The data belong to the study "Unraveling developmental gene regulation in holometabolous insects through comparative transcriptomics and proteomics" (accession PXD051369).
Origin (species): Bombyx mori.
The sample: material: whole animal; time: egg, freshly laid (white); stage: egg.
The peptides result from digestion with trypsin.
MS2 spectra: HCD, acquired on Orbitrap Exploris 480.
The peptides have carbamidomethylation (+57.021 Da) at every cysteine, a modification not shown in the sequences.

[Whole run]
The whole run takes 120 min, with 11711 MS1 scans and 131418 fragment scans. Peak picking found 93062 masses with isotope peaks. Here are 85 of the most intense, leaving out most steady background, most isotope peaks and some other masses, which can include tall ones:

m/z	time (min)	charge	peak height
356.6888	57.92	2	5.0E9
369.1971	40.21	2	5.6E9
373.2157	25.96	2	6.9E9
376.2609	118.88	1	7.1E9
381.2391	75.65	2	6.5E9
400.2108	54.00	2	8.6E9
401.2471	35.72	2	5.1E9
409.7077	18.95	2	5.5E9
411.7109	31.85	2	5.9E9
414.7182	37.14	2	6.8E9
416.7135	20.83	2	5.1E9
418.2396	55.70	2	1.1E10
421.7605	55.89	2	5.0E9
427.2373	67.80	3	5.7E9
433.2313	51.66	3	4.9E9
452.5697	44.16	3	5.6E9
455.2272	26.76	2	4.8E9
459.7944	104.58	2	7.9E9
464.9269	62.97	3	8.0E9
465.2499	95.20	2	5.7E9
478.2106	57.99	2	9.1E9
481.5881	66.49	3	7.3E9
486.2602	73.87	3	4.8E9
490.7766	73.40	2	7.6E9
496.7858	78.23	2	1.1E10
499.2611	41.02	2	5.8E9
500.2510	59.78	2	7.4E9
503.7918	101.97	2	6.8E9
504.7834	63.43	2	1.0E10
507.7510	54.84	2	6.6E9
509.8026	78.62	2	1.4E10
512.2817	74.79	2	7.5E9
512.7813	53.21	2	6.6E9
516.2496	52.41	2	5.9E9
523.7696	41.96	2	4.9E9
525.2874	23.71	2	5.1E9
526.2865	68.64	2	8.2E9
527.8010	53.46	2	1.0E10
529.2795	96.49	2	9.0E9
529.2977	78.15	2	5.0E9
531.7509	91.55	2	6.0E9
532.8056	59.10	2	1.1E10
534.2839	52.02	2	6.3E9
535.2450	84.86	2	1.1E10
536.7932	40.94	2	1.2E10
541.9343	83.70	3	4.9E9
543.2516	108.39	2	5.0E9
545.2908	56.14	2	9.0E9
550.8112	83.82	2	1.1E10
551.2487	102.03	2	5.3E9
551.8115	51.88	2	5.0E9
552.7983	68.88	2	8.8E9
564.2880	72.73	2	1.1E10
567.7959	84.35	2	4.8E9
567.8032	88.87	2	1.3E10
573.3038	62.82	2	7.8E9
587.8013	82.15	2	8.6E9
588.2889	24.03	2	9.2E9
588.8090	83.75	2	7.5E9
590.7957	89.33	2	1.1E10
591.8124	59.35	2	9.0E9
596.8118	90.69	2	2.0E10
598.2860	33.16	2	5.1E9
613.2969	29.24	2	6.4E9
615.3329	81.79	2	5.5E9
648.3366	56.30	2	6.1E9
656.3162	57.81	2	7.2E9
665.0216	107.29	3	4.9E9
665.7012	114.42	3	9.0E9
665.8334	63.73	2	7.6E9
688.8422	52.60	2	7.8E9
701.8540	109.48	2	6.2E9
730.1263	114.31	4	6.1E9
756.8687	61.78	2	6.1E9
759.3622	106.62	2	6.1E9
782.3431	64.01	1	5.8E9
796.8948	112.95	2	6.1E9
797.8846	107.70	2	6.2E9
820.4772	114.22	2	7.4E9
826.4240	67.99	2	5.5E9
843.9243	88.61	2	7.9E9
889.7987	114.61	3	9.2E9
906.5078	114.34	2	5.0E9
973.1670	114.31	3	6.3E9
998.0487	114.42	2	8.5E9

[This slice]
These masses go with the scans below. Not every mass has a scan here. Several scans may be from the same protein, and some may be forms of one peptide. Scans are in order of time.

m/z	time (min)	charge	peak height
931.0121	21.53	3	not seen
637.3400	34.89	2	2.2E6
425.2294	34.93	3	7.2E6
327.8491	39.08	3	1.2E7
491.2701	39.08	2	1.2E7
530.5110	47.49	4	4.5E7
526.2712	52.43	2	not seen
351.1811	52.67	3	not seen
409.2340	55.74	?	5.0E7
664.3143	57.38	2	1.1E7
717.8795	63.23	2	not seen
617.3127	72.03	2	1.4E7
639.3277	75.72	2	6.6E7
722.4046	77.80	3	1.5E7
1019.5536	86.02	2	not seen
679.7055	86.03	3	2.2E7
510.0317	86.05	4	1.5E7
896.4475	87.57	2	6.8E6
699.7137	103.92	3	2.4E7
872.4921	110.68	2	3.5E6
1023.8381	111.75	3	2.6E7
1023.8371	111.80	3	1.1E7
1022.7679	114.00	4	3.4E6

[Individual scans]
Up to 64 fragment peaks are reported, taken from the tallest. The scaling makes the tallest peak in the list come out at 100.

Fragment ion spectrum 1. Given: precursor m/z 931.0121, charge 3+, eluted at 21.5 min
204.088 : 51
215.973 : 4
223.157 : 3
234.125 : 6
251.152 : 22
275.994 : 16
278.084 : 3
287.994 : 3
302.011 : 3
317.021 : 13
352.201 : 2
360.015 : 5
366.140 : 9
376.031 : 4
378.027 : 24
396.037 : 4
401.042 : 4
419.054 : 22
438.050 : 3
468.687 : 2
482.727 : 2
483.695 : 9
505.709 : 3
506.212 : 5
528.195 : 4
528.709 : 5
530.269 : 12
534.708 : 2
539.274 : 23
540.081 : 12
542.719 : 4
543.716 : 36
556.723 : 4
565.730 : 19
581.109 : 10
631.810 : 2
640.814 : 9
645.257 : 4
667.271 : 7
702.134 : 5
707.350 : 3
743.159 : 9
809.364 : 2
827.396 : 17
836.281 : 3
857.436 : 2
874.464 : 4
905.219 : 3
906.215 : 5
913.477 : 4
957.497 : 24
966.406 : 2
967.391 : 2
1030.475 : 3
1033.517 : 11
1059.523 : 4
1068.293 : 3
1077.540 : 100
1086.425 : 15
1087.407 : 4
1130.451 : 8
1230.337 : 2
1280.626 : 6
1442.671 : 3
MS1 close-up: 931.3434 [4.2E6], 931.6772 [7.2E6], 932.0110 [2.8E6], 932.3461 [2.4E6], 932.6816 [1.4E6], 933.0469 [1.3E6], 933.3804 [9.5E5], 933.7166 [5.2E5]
Ranking: unknown

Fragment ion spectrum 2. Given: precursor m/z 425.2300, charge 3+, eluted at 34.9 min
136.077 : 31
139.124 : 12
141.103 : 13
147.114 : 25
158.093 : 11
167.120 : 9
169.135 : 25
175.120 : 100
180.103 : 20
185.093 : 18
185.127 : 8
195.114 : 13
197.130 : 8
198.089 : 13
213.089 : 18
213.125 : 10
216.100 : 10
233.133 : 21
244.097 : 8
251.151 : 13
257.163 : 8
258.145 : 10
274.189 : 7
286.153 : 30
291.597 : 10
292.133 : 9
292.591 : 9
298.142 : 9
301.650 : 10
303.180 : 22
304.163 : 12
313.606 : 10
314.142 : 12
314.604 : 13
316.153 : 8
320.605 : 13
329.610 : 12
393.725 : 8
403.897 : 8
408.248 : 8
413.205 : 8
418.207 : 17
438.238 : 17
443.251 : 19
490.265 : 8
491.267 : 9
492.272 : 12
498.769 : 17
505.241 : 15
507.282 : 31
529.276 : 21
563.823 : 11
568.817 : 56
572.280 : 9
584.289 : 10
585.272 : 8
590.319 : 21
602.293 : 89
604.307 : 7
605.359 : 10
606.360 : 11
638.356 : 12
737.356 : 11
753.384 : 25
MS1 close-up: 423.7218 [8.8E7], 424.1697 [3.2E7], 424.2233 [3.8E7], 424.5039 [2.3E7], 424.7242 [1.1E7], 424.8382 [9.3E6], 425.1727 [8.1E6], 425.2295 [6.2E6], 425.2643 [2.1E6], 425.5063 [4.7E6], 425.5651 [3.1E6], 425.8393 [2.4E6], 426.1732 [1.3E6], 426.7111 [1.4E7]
Ranking:
* M(ox)LQSIRPEQR (near certain)
Matched peaks: y1-NH3 at 158.093, y1 at 175.120, b2-CH4SO at 197.130, a2 at 233.133, y2-NH3 at 286.153, y2 at 303.180, p-CH4SO^3 at 403.897, y7^2 at 443.251, y8-NH3^2 at 498.769, y8^2 at 507.282, y4 at 529.276, y9^2 at 563.823, b5-NH3 at 572.280

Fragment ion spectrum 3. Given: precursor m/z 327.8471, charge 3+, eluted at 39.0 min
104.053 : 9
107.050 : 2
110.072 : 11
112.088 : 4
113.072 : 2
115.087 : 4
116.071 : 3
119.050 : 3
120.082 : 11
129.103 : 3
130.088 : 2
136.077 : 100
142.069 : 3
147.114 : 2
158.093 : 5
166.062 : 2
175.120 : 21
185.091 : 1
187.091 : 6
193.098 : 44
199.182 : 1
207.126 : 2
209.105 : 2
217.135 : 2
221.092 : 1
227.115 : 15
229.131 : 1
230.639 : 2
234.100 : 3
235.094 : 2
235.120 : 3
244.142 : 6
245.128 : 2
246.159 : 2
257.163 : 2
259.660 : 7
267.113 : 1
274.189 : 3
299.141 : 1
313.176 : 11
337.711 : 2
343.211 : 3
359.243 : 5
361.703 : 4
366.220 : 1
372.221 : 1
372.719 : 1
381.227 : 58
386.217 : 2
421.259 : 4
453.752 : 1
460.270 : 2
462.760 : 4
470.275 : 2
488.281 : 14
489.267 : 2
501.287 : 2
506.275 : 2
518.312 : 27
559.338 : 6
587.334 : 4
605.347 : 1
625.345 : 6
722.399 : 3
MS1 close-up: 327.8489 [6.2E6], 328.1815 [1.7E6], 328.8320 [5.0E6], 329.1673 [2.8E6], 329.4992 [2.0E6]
Ranking:
* GYSRPFVR (very likely)
Matched peaks: Imm-R-NH3 at 112.088, Imm-F at 120.082, Imm-Y at 136.077, y1-NH3 at 158.093, y1 at 175.120, a2 at 193.098, b2 at 221.092, int SR at 244.142, y2-NH3 at 257.163, y4^2 at 259.660, y2 at 274.189, y5^2 at 337.711, y6-H2O^2 at 372.221, y6^2 at 381.227, y3 at 421.259, y7-H2O^2 at 453.752, y7^2 at 462.760, y4-NH3 at 501.287, y4 at 518.312

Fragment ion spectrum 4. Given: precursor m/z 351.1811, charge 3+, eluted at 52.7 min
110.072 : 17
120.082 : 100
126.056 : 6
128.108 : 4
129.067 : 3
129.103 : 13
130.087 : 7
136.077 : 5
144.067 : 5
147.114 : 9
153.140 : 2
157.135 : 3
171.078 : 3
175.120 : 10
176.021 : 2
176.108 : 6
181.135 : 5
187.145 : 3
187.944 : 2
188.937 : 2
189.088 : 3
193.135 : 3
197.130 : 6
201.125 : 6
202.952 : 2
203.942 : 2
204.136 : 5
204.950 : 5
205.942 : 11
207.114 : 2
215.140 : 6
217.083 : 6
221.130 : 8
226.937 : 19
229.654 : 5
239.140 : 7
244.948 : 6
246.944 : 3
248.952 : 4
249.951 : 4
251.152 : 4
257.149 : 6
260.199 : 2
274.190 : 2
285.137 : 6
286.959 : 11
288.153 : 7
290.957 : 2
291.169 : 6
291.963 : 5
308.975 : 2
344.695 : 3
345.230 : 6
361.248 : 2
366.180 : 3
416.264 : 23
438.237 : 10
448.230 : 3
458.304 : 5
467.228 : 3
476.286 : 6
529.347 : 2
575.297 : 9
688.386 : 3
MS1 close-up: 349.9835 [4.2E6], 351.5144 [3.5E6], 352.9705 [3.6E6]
Ranking:
* FTDIHFSGK (near certain)
Matched peaks: Imm-H at 110.072, Imm-F at 120.082, y1-H2O at 129.103, y1-NH3 at 130.087, y1 at 147.114, int TD-CO at 189.088, y2 at 204.136, int TD at 217.083, a2 at 221.130, int IH at 251.152, int HF at 285.137, y5^2 at 288.153, y3 at 291.169, y6^2 at 344.695, int DIH at 366.180, y4 at 438.237, int TDIH at 467.228, y5 at 575.297, y6 at 688.386

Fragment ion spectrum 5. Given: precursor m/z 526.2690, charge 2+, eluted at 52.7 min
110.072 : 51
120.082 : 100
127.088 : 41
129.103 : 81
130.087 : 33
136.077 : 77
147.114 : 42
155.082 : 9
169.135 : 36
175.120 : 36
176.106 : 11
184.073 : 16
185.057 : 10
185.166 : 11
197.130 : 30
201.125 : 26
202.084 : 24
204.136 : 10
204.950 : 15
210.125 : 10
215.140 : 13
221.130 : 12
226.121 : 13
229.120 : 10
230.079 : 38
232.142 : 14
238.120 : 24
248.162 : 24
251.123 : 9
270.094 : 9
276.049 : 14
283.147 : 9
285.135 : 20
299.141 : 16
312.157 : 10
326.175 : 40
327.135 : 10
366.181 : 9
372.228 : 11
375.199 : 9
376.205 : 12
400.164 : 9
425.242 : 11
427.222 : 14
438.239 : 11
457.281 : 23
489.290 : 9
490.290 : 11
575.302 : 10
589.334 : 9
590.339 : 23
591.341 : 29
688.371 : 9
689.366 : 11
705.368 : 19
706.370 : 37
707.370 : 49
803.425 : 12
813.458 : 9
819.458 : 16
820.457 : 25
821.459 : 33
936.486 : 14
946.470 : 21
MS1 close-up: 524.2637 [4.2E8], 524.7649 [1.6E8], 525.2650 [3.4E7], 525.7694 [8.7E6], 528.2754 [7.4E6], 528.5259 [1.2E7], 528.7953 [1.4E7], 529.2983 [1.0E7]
The same neutral mass as scan 4, in a different charge state and at about the same time. Recurring here: that scan's y1, y2, y4 and y5.
Ranking:
* FTDIHFSGK (near certain)
Matched peaks: Imm-H at 110.072, Imm-F at 120.082, y1-H2O at 129.103, y1-NH3 at 130.087, y1 at 147.114, y2 at 204.136, a2 at 221.130, y4 at 438.239, y5 at 575.302

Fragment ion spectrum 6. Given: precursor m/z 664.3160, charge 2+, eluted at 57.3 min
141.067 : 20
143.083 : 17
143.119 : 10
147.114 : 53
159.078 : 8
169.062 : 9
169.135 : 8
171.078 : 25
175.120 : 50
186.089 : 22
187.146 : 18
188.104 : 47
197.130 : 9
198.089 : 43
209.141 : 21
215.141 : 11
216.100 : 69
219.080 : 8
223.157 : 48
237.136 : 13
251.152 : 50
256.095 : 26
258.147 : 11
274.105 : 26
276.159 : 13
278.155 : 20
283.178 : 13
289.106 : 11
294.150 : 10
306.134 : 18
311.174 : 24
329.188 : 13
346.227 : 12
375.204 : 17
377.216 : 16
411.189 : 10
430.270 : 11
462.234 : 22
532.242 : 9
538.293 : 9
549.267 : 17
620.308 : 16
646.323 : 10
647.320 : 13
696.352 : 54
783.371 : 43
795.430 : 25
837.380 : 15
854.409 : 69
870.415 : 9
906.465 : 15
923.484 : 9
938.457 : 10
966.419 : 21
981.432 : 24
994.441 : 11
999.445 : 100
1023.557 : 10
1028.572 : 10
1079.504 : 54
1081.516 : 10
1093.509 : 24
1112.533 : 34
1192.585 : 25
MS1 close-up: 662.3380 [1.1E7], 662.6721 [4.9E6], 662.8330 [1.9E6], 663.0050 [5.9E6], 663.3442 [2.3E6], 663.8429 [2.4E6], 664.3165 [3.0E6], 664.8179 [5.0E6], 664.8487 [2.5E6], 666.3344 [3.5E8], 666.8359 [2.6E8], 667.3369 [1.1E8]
Ranking:
* GTDMQVGTYVEK (near certain)
Matched peaks: b2-H2O at 141.067, y1 at 147.114, b2 at 159.078, b3-H2O at 256.095, y2-H2O at 258.147, b3 at 274.105, y2 at 276.159, y4 at 538.293, y6 at 696.352, y7 at 795.430, y8-NH3 at 906.465, y8 at 923.484

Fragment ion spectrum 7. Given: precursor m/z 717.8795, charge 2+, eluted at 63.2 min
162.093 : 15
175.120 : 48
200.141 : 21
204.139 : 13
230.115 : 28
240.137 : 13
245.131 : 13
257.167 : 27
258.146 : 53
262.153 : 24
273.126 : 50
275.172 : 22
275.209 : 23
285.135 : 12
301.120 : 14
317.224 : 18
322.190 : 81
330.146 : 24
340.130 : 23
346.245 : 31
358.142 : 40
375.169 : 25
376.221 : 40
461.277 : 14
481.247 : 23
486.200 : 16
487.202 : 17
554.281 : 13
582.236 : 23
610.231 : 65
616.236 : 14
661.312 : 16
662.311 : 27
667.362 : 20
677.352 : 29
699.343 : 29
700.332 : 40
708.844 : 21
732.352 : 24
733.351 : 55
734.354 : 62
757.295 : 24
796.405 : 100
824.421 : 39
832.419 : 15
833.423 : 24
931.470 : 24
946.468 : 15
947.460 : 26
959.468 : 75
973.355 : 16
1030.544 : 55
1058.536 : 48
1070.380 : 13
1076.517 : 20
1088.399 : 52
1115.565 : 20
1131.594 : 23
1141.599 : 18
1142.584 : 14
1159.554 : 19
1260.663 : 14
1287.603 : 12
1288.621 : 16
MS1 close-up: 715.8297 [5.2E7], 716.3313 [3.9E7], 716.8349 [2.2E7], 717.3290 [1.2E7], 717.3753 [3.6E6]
Ranking:
* RYAYIEYVTQK at M+1 (near certain)
Matched peaks: y2-NH3 at 258.146, y2 at 275.172, y3 at 376.221, b4 at 554.281, b5 at 667.362, b6 at 796.405, a7 at 931.470, b7 at 959.468, a8 at 1030.544, b8 at 1058.536

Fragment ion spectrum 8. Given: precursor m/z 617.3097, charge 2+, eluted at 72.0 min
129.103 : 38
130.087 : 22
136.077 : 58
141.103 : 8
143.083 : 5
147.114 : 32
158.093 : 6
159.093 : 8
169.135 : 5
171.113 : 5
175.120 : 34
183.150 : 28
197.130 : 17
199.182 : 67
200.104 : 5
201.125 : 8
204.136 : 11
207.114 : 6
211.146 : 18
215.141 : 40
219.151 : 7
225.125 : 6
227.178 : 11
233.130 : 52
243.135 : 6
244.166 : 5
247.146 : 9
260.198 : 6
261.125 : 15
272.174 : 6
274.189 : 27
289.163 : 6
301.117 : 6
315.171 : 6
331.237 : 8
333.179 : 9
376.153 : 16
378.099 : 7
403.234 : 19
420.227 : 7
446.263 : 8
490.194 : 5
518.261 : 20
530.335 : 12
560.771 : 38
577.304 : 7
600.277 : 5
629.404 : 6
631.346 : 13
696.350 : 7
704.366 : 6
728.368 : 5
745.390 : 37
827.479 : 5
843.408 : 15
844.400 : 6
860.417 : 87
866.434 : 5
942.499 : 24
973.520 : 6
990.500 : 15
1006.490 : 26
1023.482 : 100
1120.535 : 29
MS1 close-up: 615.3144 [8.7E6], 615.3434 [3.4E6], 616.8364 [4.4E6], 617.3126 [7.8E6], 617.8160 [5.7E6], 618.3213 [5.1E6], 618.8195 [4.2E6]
Ranking:
* LPYDNLDEVR (near certain)
Matched peaks: Imm-Y at 136.077, y1-NH3 at 158.093, y1 at 175.120, a2 at 183.150, b2 at 211.146, int PY-CO at 233.130, int PY at 261.125, y2 at 274.189, int PYD at 376.153, y3 at 403.234, int PYDN at 490.194, y4 at 518.261, y9^2 at 560.771, y5 at 631.346, y6-NH3 at 728.368, y6 at 745.390, y7 at 860.417, y8 at 1023.482, y9 at 1120.535

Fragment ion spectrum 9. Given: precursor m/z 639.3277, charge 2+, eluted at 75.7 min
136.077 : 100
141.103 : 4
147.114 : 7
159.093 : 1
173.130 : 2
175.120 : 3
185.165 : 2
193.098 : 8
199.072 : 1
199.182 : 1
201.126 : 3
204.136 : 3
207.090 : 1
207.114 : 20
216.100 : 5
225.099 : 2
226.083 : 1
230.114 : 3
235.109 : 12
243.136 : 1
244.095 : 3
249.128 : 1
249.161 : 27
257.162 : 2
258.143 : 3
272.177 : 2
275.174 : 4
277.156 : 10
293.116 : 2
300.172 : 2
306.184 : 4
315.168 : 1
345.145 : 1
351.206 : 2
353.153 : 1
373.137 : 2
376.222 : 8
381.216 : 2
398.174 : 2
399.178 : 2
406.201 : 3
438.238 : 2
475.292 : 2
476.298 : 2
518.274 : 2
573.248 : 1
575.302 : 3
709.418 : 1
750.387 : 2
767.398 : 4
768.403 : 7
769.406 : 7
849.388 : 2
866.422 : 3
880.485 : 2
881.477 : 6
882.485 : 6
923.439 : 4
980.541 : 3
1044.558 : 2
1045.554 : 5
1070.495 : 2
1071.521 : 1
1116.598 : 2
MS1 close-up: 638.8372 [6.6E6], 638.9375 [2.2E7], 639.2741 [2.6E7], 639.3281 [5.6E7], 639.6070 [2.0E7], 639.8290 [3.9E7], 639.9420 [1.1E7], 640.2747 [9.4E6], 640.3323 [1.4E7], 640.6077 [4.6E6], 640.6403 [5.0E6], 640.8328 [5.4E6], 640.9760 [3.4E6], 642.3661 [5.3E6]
Ranking:
* YAYIEYVTQK (near certain)
Matched peaks: Imm-Y at 136.077, y1 at 147.114, int VT-CO at 173.130, int VT at 201.126, a2 at 207.114, int TQ at 230.114, b2 at 235.109, int IE at 243.136, int YI-CO at 249.161, y2-H2O at 257.162, y2-NH3 at 258.143, y2 at 275.174, int YI at 277.156, int EY at 293.116, y3 at 376.222, b3 at 398.174, int YIE at 406.201, y4 at 475.292, y6 at 767.398, y7 at 880.485

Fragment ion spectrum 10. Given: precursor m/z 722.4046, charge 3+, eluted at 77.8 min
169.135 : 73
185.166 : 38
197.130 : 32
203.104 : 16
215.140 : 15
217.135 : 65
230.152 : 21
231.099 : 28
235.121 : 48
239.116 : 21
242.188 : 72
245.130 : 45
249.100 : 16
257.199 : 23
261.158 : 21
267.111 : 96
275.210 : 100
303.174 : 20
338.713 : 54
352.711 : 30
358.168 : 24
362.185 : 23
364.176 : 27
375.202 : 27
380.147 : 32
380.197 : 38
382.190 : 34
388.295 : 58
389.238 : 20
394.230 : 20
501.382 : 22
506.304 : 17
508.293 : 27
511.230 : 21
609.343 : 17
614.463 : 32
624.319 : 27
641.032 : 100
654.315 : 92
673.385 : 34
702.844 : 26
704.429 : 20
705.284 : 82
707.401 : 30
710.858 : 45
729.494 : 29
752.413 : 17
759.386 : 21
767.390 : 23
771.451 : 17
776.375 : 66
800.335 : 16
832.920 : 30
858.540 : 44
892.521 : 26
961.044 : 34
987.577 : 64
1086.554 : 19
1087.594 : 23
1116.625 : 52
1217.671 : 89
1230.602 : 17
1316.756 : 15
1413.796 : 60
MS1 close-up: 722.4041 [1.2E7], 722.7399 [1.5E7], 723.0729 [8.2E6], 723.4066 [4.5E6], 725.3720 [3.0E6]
Ranking:
* FPHEIKPVTEEEDLILKK (near certain)
Matched peaks: int PV-CO at 169.135, int PV at 197.130, int TE-CO at 203.104, a2 at 217.135, int TE at 231.099, int PH at 235.121, int HE-CO at 239.116, int IK at 242.188, b2 at 245.130, int HE-H2O at 249.100, y2-H2O at 257.199, int HE at 267.111, y2 at 275.210, int HEI-H2O at 362.185, b3-H2O at 364.176, int HEI at 380.197, b3 at 382.190, y3 at 388.295, y4 at 501.382, int HEIK at 508.293, b4 at 511.230, y10^2 at 609.343, y5 at 614.463, b5 at 624.319, y16^3 at 641.032, y17^3 at 673.385, y12^2 at 707.401, y6 at 729.494, b6 at 752.413, y13^2 at 771.451, b13^2 at 776.375, b14^2 at 832.920, y7 at 858.540, y15^2 at 892.521, y16^2 at 961.044, y8 at 987.577, y9 at 1116.625, y10 at 1217.671, y12 at 1413.796

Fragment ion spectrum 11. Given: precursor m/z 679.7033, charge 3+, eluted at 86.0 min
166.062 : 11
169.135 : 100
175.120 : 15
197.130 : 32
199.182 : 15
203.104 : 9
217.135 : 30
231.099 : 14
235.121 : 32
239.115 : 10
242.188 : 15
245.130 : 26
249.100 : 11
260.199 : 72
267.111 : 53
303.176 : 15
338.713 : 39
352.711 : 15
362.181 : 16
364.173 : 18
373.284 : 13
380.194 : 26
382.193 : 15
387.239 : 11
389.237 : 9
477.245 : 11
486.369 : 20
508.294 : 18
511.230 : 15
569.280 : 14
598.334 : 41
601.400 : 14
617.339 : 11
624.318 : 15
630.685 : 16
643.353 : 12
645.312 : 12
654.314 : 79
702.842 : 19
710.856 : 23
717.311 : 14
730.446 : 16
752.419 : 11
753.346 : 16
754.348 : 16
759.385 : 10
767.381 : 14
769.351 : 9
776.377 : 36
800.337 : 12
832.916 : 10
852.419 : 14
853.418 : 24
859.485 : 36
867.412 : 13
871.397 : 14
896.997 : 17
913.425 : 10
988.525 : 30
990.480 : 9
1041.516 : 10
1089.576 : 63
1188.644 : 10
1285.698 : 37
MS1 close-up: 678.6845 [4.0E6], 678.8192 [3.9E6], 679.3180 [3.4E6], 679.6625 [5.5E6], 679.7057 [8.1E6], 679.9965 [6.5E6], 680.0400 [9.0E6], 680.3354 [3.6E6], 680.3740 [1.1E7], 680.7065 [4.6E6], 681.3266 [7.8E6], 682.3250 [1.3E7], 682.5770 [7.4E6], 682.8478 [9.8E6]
Against scan 10, the neutral mass is about 128.10 Da lighter. The peaks in common include scan 10's b2, b3, b4, b5, b6, b13^2 and b14^2. Shifted by that mass: scan 10's y3 to 260.199 (y2 here), y4 to 373.284 (y3 here), y5 to 486.369 (y4 here), y6 to 601.400 (y5 here), y7 to 730.446 (y6 here).
Ranking:
* FPHEIKPVTEEEDLILK (near certain)
Matched peaks: a2 at 217.135, y2-H2O at 242.188, b2 at 245.130, y2 at 260.199, y3 at 373.284, int HEI at 380.194, b3 at 382.193, y4 at 486.369, int HEIK at 508.294, b4 at 511.230, y15^3 at 598.334, y5 at 601.400, b5 at 624.318, y16^3 at 630.685, y11^2 at 643.353, y6 at 730.446, b6 at 752.419, b13^2 at 776.377, b14^2 at 832.916, y7 at 859.485, y15^2 at 896.997, y8 at 988.525, y9 at 1089.576, y10 at 1188.644, y11 at 1285.698

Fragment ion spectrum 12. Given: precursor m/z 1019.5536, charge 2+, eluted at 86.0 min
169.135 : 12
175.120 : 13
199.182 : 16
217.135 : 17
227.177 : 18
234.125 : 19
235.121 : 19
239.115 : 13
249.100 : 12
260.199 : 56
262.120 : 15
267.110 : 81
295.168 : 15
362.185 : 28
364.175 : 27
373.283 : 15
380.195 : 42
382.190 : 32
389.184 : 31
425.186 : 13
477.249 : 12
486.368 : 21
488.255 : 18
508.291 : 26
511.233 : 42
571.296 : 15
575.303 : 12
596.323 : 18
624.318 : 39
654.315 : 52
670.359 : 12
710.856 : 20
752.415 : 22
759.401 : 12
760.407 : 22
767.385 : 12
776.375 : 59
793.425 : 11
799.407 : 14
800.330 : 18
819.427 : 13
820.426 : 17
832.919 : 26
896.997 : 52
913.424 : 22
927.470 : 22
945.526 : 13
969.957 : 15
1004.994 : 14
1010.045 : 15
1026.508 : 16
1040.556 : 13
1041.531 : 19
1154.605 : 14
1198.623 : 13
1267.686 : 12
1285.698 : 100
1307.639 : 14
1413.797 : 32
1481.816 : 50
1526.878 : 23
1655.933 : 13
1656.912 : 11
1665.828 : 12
Ranking:
* FPHEIKPVTEEEDLILK at M+1 (near certain)
Matched peaks: int LI-CO at 199.182, a2 at 217.135, int LI at 227.177, int PH at 235.121, int HE-CO at 239.115, int HE-H2O at 249.100, y2 at 260.199, int HE at 267.110, int HEI-H2O at 362.185, y3 at 373.283, int HEI at 380.195, b3 at 382.190, int PHEI at 477.249, y4 at 486.368, int HEIK at 508.291, b4 at 511.233, a5 at 596.323, b5 at 624.318, b6 at 752.415, b13^2 at 776.375, b14^2 at 832.919, y15^2 at 896.997, y16^2 at 945.526, p-H2O^2 at 1010.045, y11-H2O at 1267.686, y11 at 1285.698, y12 at 1413.797, y13 at 1526.878, y14 at 1655.933

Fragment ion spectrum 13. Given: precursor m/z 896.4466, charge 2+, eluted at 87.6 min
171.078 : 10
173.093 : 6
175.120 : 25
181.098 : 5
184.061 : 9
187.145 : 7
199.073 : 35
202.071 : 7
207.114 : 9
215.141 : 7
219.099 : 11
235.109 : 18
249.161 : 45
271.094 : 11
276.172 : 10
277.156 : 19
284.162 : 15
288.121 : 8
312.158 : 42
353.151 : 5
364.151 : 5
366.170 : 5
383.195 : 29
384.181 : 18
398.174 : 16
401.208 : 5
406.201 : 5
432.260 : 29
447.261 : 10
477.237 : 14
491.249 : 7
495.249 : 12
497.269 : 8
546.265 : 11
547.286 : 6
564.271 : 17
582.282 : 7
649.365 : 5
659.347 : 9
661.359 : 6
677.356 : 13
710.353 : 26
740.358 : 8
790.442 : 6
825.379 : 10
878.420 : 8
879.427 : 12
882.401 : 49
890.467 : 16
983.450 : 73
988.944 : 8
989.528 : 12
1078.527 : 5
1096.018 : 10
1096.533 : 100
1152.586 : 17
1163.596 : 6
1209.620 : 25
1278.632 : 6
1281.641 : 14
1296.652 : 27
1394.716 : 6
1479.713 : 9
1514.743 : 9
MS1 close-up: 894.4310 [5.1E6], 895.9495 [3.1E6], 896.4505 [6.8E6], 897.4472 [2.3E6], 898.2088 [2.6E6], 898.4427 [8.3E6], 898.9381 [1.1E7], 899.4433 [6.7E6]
Ranking:
* YAYIEYVTQK(ac)SDAAK (long shot)
Matched peaks: a2 at 207.114, b2 at 235.109, b3 at 398.174, y5 at 491.249, y6 at 661.359, y8 at 890.467, y9 at 989.528, y10 at 1152.586, y11 at 1281.641, y12 at 1394.716

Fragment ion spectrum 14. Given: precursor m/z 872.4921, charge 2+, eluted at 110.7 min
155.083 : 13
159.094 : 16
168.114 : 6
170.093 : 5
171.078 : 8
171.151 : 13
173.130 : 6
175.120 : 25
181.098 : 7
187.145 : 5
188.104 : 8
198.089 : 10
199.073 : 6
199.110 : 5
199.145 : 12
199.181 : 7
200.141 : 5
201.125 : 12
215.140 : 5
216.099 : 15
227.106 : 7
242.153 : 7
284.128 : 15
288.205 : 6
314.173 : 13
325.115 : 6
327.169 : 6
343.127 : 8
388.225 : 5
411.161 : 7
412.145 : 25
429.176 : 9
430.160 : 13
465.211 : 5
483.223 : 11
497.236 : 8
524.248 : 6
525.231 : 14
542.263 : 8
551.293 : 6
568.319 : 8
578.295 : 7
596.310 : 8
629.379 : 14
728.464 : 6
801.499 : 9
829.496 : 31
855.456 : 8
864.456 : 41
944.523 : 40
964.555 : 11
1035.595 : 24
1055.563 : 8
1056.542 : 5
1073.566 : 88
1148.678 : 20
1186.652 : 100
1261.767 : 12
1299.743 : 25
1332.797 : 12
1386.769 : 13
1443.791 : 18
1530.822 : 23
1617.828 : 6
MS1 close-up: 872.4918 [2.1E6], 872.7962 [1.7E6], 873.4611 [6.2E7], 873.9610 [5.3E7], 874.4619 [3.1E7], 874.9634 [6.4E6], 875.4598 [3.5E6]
Ranking:
* GPEGAALLAYTQQLALK (near certain)
Matched peaks: b2 at 155.083, b3 at 284.128, b6-H2O at 465.211, b6 at 483.223, b7-H2O at 578.295, b7 at 596.310, y7 at 801.499, y8 at 964.555, y9 at 1035.595, y10 at 1148.678, y11 at 1261.767, y12 at 1332.797
Further peaks fit a co-eluting peptide: QSSGSIIEDTVNNLIR, 2+, precursor 873.46. Ions: y1 at 175.120, b2 at 216.099, y2 at 288.205, y5 at 629.379, y7 at 829.496, y8 at 944.523, y9 at 1073.566, y10 at 1186.652, y11 at 1299.743, y12 at 1386.769, y13 at 1443.791, y14 at 1530.822

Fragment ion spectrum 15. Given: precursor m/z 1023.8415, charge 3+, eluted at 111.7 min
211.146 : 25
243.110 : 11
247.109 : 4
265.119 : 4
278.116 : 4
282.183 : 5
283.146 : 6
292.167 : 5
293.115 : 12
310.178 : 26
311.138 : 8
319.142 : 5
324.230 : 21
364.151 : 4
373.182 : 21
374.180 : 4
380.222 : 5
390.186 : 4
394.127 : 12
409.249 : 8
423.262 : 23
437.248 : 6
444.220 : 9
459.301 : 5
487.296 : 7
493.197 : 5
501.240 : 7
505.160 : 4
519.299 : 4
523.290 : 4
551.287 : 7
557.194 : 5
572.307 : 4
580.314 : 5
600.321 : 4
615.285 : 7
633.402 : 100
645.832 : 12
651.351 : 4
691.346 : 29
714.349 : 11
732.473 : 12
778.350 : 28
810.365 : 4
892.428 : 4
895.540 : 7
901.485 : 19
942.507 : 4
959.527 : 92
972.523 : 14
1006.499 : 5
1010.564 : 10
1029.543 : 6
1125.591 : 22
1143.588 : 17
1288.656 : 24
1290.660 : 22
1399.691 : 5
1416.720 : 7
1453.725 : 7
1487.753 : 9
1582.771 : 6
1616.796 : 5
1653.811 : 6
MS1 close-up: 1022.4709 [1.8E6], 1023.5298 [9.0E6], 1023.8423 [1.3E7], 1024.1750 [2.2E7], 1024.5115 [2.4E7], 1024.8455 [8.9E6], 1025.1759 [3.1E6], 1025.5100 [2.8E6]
Ranking:
* KYNLGDPIAGNFYEAQYDDYVPILYK (near certain)
Matched peaks: int PI at 211.146, int AGN at 243.110, int YE-CO at 265.119, int YN at 278.116, int PIA at 282.183, b2 at 292.167, int YE at 293.115, y2 at 310.178, int GNF at 319.142, int PIL at 324.230, int YEA at 364.151, int YDD at 394.127, y3 at 423.262, int PILY at 487.296, int DDYV at 493.197, b4 at 519.299, int YDDY at 557.194, int PIAGNF at 600.321, y5 at 633.402, b12^2 at 645.832, b6 at 691.346, y6 at 732.473, y7 at 895.540, b8 at 901.485, b9 at 972.523, y8 at 1010.564, b10 at 1029.543, y9 at 1125.591, b11 at 1143.588, y10 at 1288.656, b12 at 1290.660, y11-NH3 at 1399.691, y11 at 1416.720, b13 at 1453.725, y12 at 1487.753, b14 at 1582.771, y13 at 1616.796, b15 at 1653.811

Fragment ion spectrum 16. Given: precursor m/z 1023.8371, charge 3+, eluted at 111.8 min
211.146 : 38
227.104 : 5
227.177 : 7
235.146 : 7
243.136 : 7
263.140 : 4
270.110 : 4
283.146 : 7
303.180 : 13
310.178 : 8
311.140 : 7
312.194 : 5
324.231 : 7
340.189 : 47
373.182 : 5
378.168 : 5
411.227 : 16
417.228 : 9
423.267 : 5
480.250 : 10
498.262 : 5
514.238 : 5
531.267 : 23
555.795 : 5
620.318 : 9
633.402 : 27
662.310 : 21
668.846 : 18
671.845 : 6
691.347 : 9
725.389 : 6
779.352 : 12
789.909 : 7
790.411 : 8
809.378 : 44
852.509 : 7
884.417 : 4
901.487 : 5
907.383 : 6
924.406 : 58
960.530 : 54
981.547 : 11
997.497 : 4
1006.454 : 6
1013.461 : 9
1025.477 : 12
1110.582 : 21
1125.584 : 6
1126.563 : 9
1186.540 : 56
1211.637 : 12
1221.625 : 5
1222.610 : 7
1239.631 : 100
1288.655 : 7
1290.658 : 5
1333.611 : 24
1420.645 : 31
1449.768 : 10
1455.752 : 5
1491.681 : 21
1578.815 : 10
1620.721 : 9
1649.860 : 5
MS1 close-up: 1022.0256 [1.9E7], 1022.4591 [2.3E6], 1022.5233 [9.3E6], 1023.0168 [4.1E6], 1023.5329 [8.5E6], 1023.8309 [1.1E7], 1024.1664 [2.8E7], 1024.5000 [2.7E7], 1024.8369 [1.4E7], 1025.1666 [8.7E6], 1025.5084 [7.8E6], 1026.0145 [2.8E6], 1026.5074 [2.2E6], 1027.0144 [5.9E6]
The same precursor as scan 15 and at about the same time. Recurring here: scan 15's b6, b8, b12, y2, y3, y5, y9 and y10.
Ranking:
* KYNLGDPIAGNFYEAQYDDYVPILYK (very likely)
Matched peaks: y2 at 310.178, y3 at 423.267, y5 at 633.402, b6 at 691.347, b8 at 901.487, y9 at 1125.584, b11-NH3 at 1126.563, y10 at 1288.655, b12 at 1290.658

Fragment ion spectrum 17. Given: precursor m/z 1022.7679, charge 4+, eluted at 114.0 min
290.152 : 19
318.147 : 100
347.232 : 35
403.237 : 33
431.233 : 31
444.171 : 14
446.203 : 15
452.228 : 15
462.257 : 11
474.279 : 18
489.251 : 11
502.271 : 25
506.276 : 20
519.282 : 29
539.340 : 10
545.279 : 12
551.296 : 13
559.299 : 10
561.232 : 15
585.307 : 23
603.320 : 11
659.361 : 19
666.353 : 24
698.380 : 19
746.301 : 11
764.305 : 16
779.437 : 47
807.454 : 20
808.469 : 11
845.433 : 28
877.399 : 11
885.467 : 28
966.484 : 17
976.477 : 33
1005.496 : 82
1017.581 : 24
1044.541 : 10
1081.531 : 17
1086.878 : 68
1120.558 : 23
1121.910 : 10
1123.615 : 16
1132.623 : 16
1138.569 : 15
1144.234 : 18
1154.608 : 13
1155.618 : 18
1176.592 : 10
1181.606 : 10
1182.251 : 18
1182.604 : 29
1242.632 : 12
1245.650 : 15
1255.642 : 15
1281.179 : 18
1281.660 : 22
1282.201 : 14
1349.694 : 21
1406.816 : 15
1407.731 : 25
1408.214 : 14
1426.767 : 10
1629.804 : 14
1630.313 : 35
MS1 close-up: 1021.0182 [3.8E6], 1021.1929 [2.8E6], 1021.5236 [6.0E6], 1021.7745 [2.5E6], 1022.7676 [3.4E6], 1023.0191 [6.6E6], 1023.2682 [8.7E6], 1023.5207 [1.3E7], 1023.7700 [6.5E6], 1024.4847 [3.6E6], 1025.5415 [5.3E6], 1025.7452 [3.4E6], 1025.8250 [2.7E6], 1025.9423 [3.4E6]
Ranking:
* VGAPGYLATPGYQDHAEDIYNLEIRPDDIWVIPFSR (very likely)
Matched peaks: int PGY at 318.147, int PGYL at 431.233, int PGYQ at 446.203, y4-NH3 at 489.251, int PGYLA at 502.271, y4 at 506.276, b6 at 545.279, int PGYQD at 561.232, int PGYLAT at 603.320, y13^2 at 807.454, y8 at 1017.581, y27^3 at 1086.878, y28^3 at 1120.558, y18^2 at 1123.615, y9 at 1132.623, y29^3 at 1144.234, y20^2 at 1245.650, y21^2 at 1281.179, y22^2 at 1349.694, y27^2 at 1629.804, y27^2 iso1 at 1630.313

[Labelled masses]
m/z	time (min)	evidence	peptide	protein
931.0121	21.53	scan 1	unknown	-
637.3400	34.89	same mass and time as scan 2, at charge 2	M(ox)LQSIRPEQR	Estrogen sulfotransferase (Q1HPJ5)
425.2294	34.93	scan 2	M(ox)LQSIRPEQR	Estrogen sulfotransferase (Q1HPJ5)
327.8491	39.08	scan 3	GYSRPFVR	Estrogen sulfotransferase (Q1HPJ5)
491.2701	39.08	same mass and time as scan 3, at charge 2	GYSRPFVR	Estrogen sulfotransferase (Q1HPJ5)
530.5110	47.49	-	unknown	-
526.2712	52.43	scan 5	FTDIHFSGK	NADH-ubiquinone oxidoreductase 75 kDa subunit, mitochondrial (A0A8R2AP21)
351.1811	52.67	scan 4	FTDIHFSGK	NADH-ubiquinone oxidoreductase 75 kDa subunit, mitochondrial (A0A8R2AP21)
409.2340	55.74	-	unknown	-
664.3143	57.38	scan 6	GTDMQVGTYVEK	NADH-ubiquinone oxidoreductase 75 kDa subunit, mitochondrial (A0A8R2AP21)
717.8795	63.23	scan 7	RYAYIEYVTQK at M+1	Estrogen sulfotransferase (Q1HPJ5)
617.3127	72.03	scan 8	LPYDNLDEVR	NADH-ubiquinone oxidoreductase 75 kDa subunit, mitochondrial (A0A8R2AP21)
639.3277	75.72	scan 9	YAYIEYVTQK	Estrogen sulfotransferase (Q1HPJ5)
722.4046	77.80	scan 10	FPHEIKPVTEEEDLILKK	Estrogen sulfotransferase (Q1HPJ5)
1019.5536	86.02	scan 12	FPHEIKPVTEEEDLILK at M+1	Estrogen sulfotransferase (Q1HPJ5)
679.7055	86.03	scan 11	FPHEIKPVTEEEDLILK	Estrogen sulfotransferase (Q1HPJ5)
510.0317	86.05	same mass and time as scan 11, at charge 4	FPHEIKPVTEEEDLILK	Estrogen sulfotransferase (Q1HPJ5)
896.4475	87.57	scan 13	YAYIEYVTQK(ac)SDAAK (only a guess)	Estrogen sulfotransferase (Q1HPJ5), if the peptide is right
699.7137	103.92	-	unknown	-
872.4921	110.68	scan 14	GPEGAALLAYTQQLALK	NADH-ubiquinone oxidoreductase 75 kDa subunit, mitochondrial (A0A8R2AP21)
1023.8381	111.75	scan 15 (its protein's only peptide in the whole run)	KYNLGDPIAGNFYEAQYDDYVPILYK	Phosphatidylethanolamine-binding protein (A0A8R2GD81) (rests on one peptide)
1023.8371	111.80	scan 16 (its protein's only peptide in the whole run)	KYNLGDPIAGNFYEAQYDDYVPILYK	Phosphatidylethanolamine-binding protein (A0A8R2GD81) (rests on one peptide)
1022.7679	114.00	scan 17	VGAPGYLATPGYQDHAEDIYNLEIRPDDIWVIPFSR	Estrogen sulfotransferase (Q1HPJ5)

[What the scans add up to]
- Scans 2, 3, 7, 9, 10, 11, 12 and 17: 7 peptides of Estrogen sulfotransferase (733034, Q1HPJ5). These scans cover residues 5-22, 26-69, 99-109 and 116-125 of its 326 residues. Scan 13 may belong here too.
- Scans 4, 5, 6, 8 and 14: 4 peptides of NADH-ubiquinone oxidoreductase 75 kDa subunit, mitochondrial (A0A8R2AP21). These scans cover residues 158-166, 210-221, 494-510 and 644-653 of its 731 residues.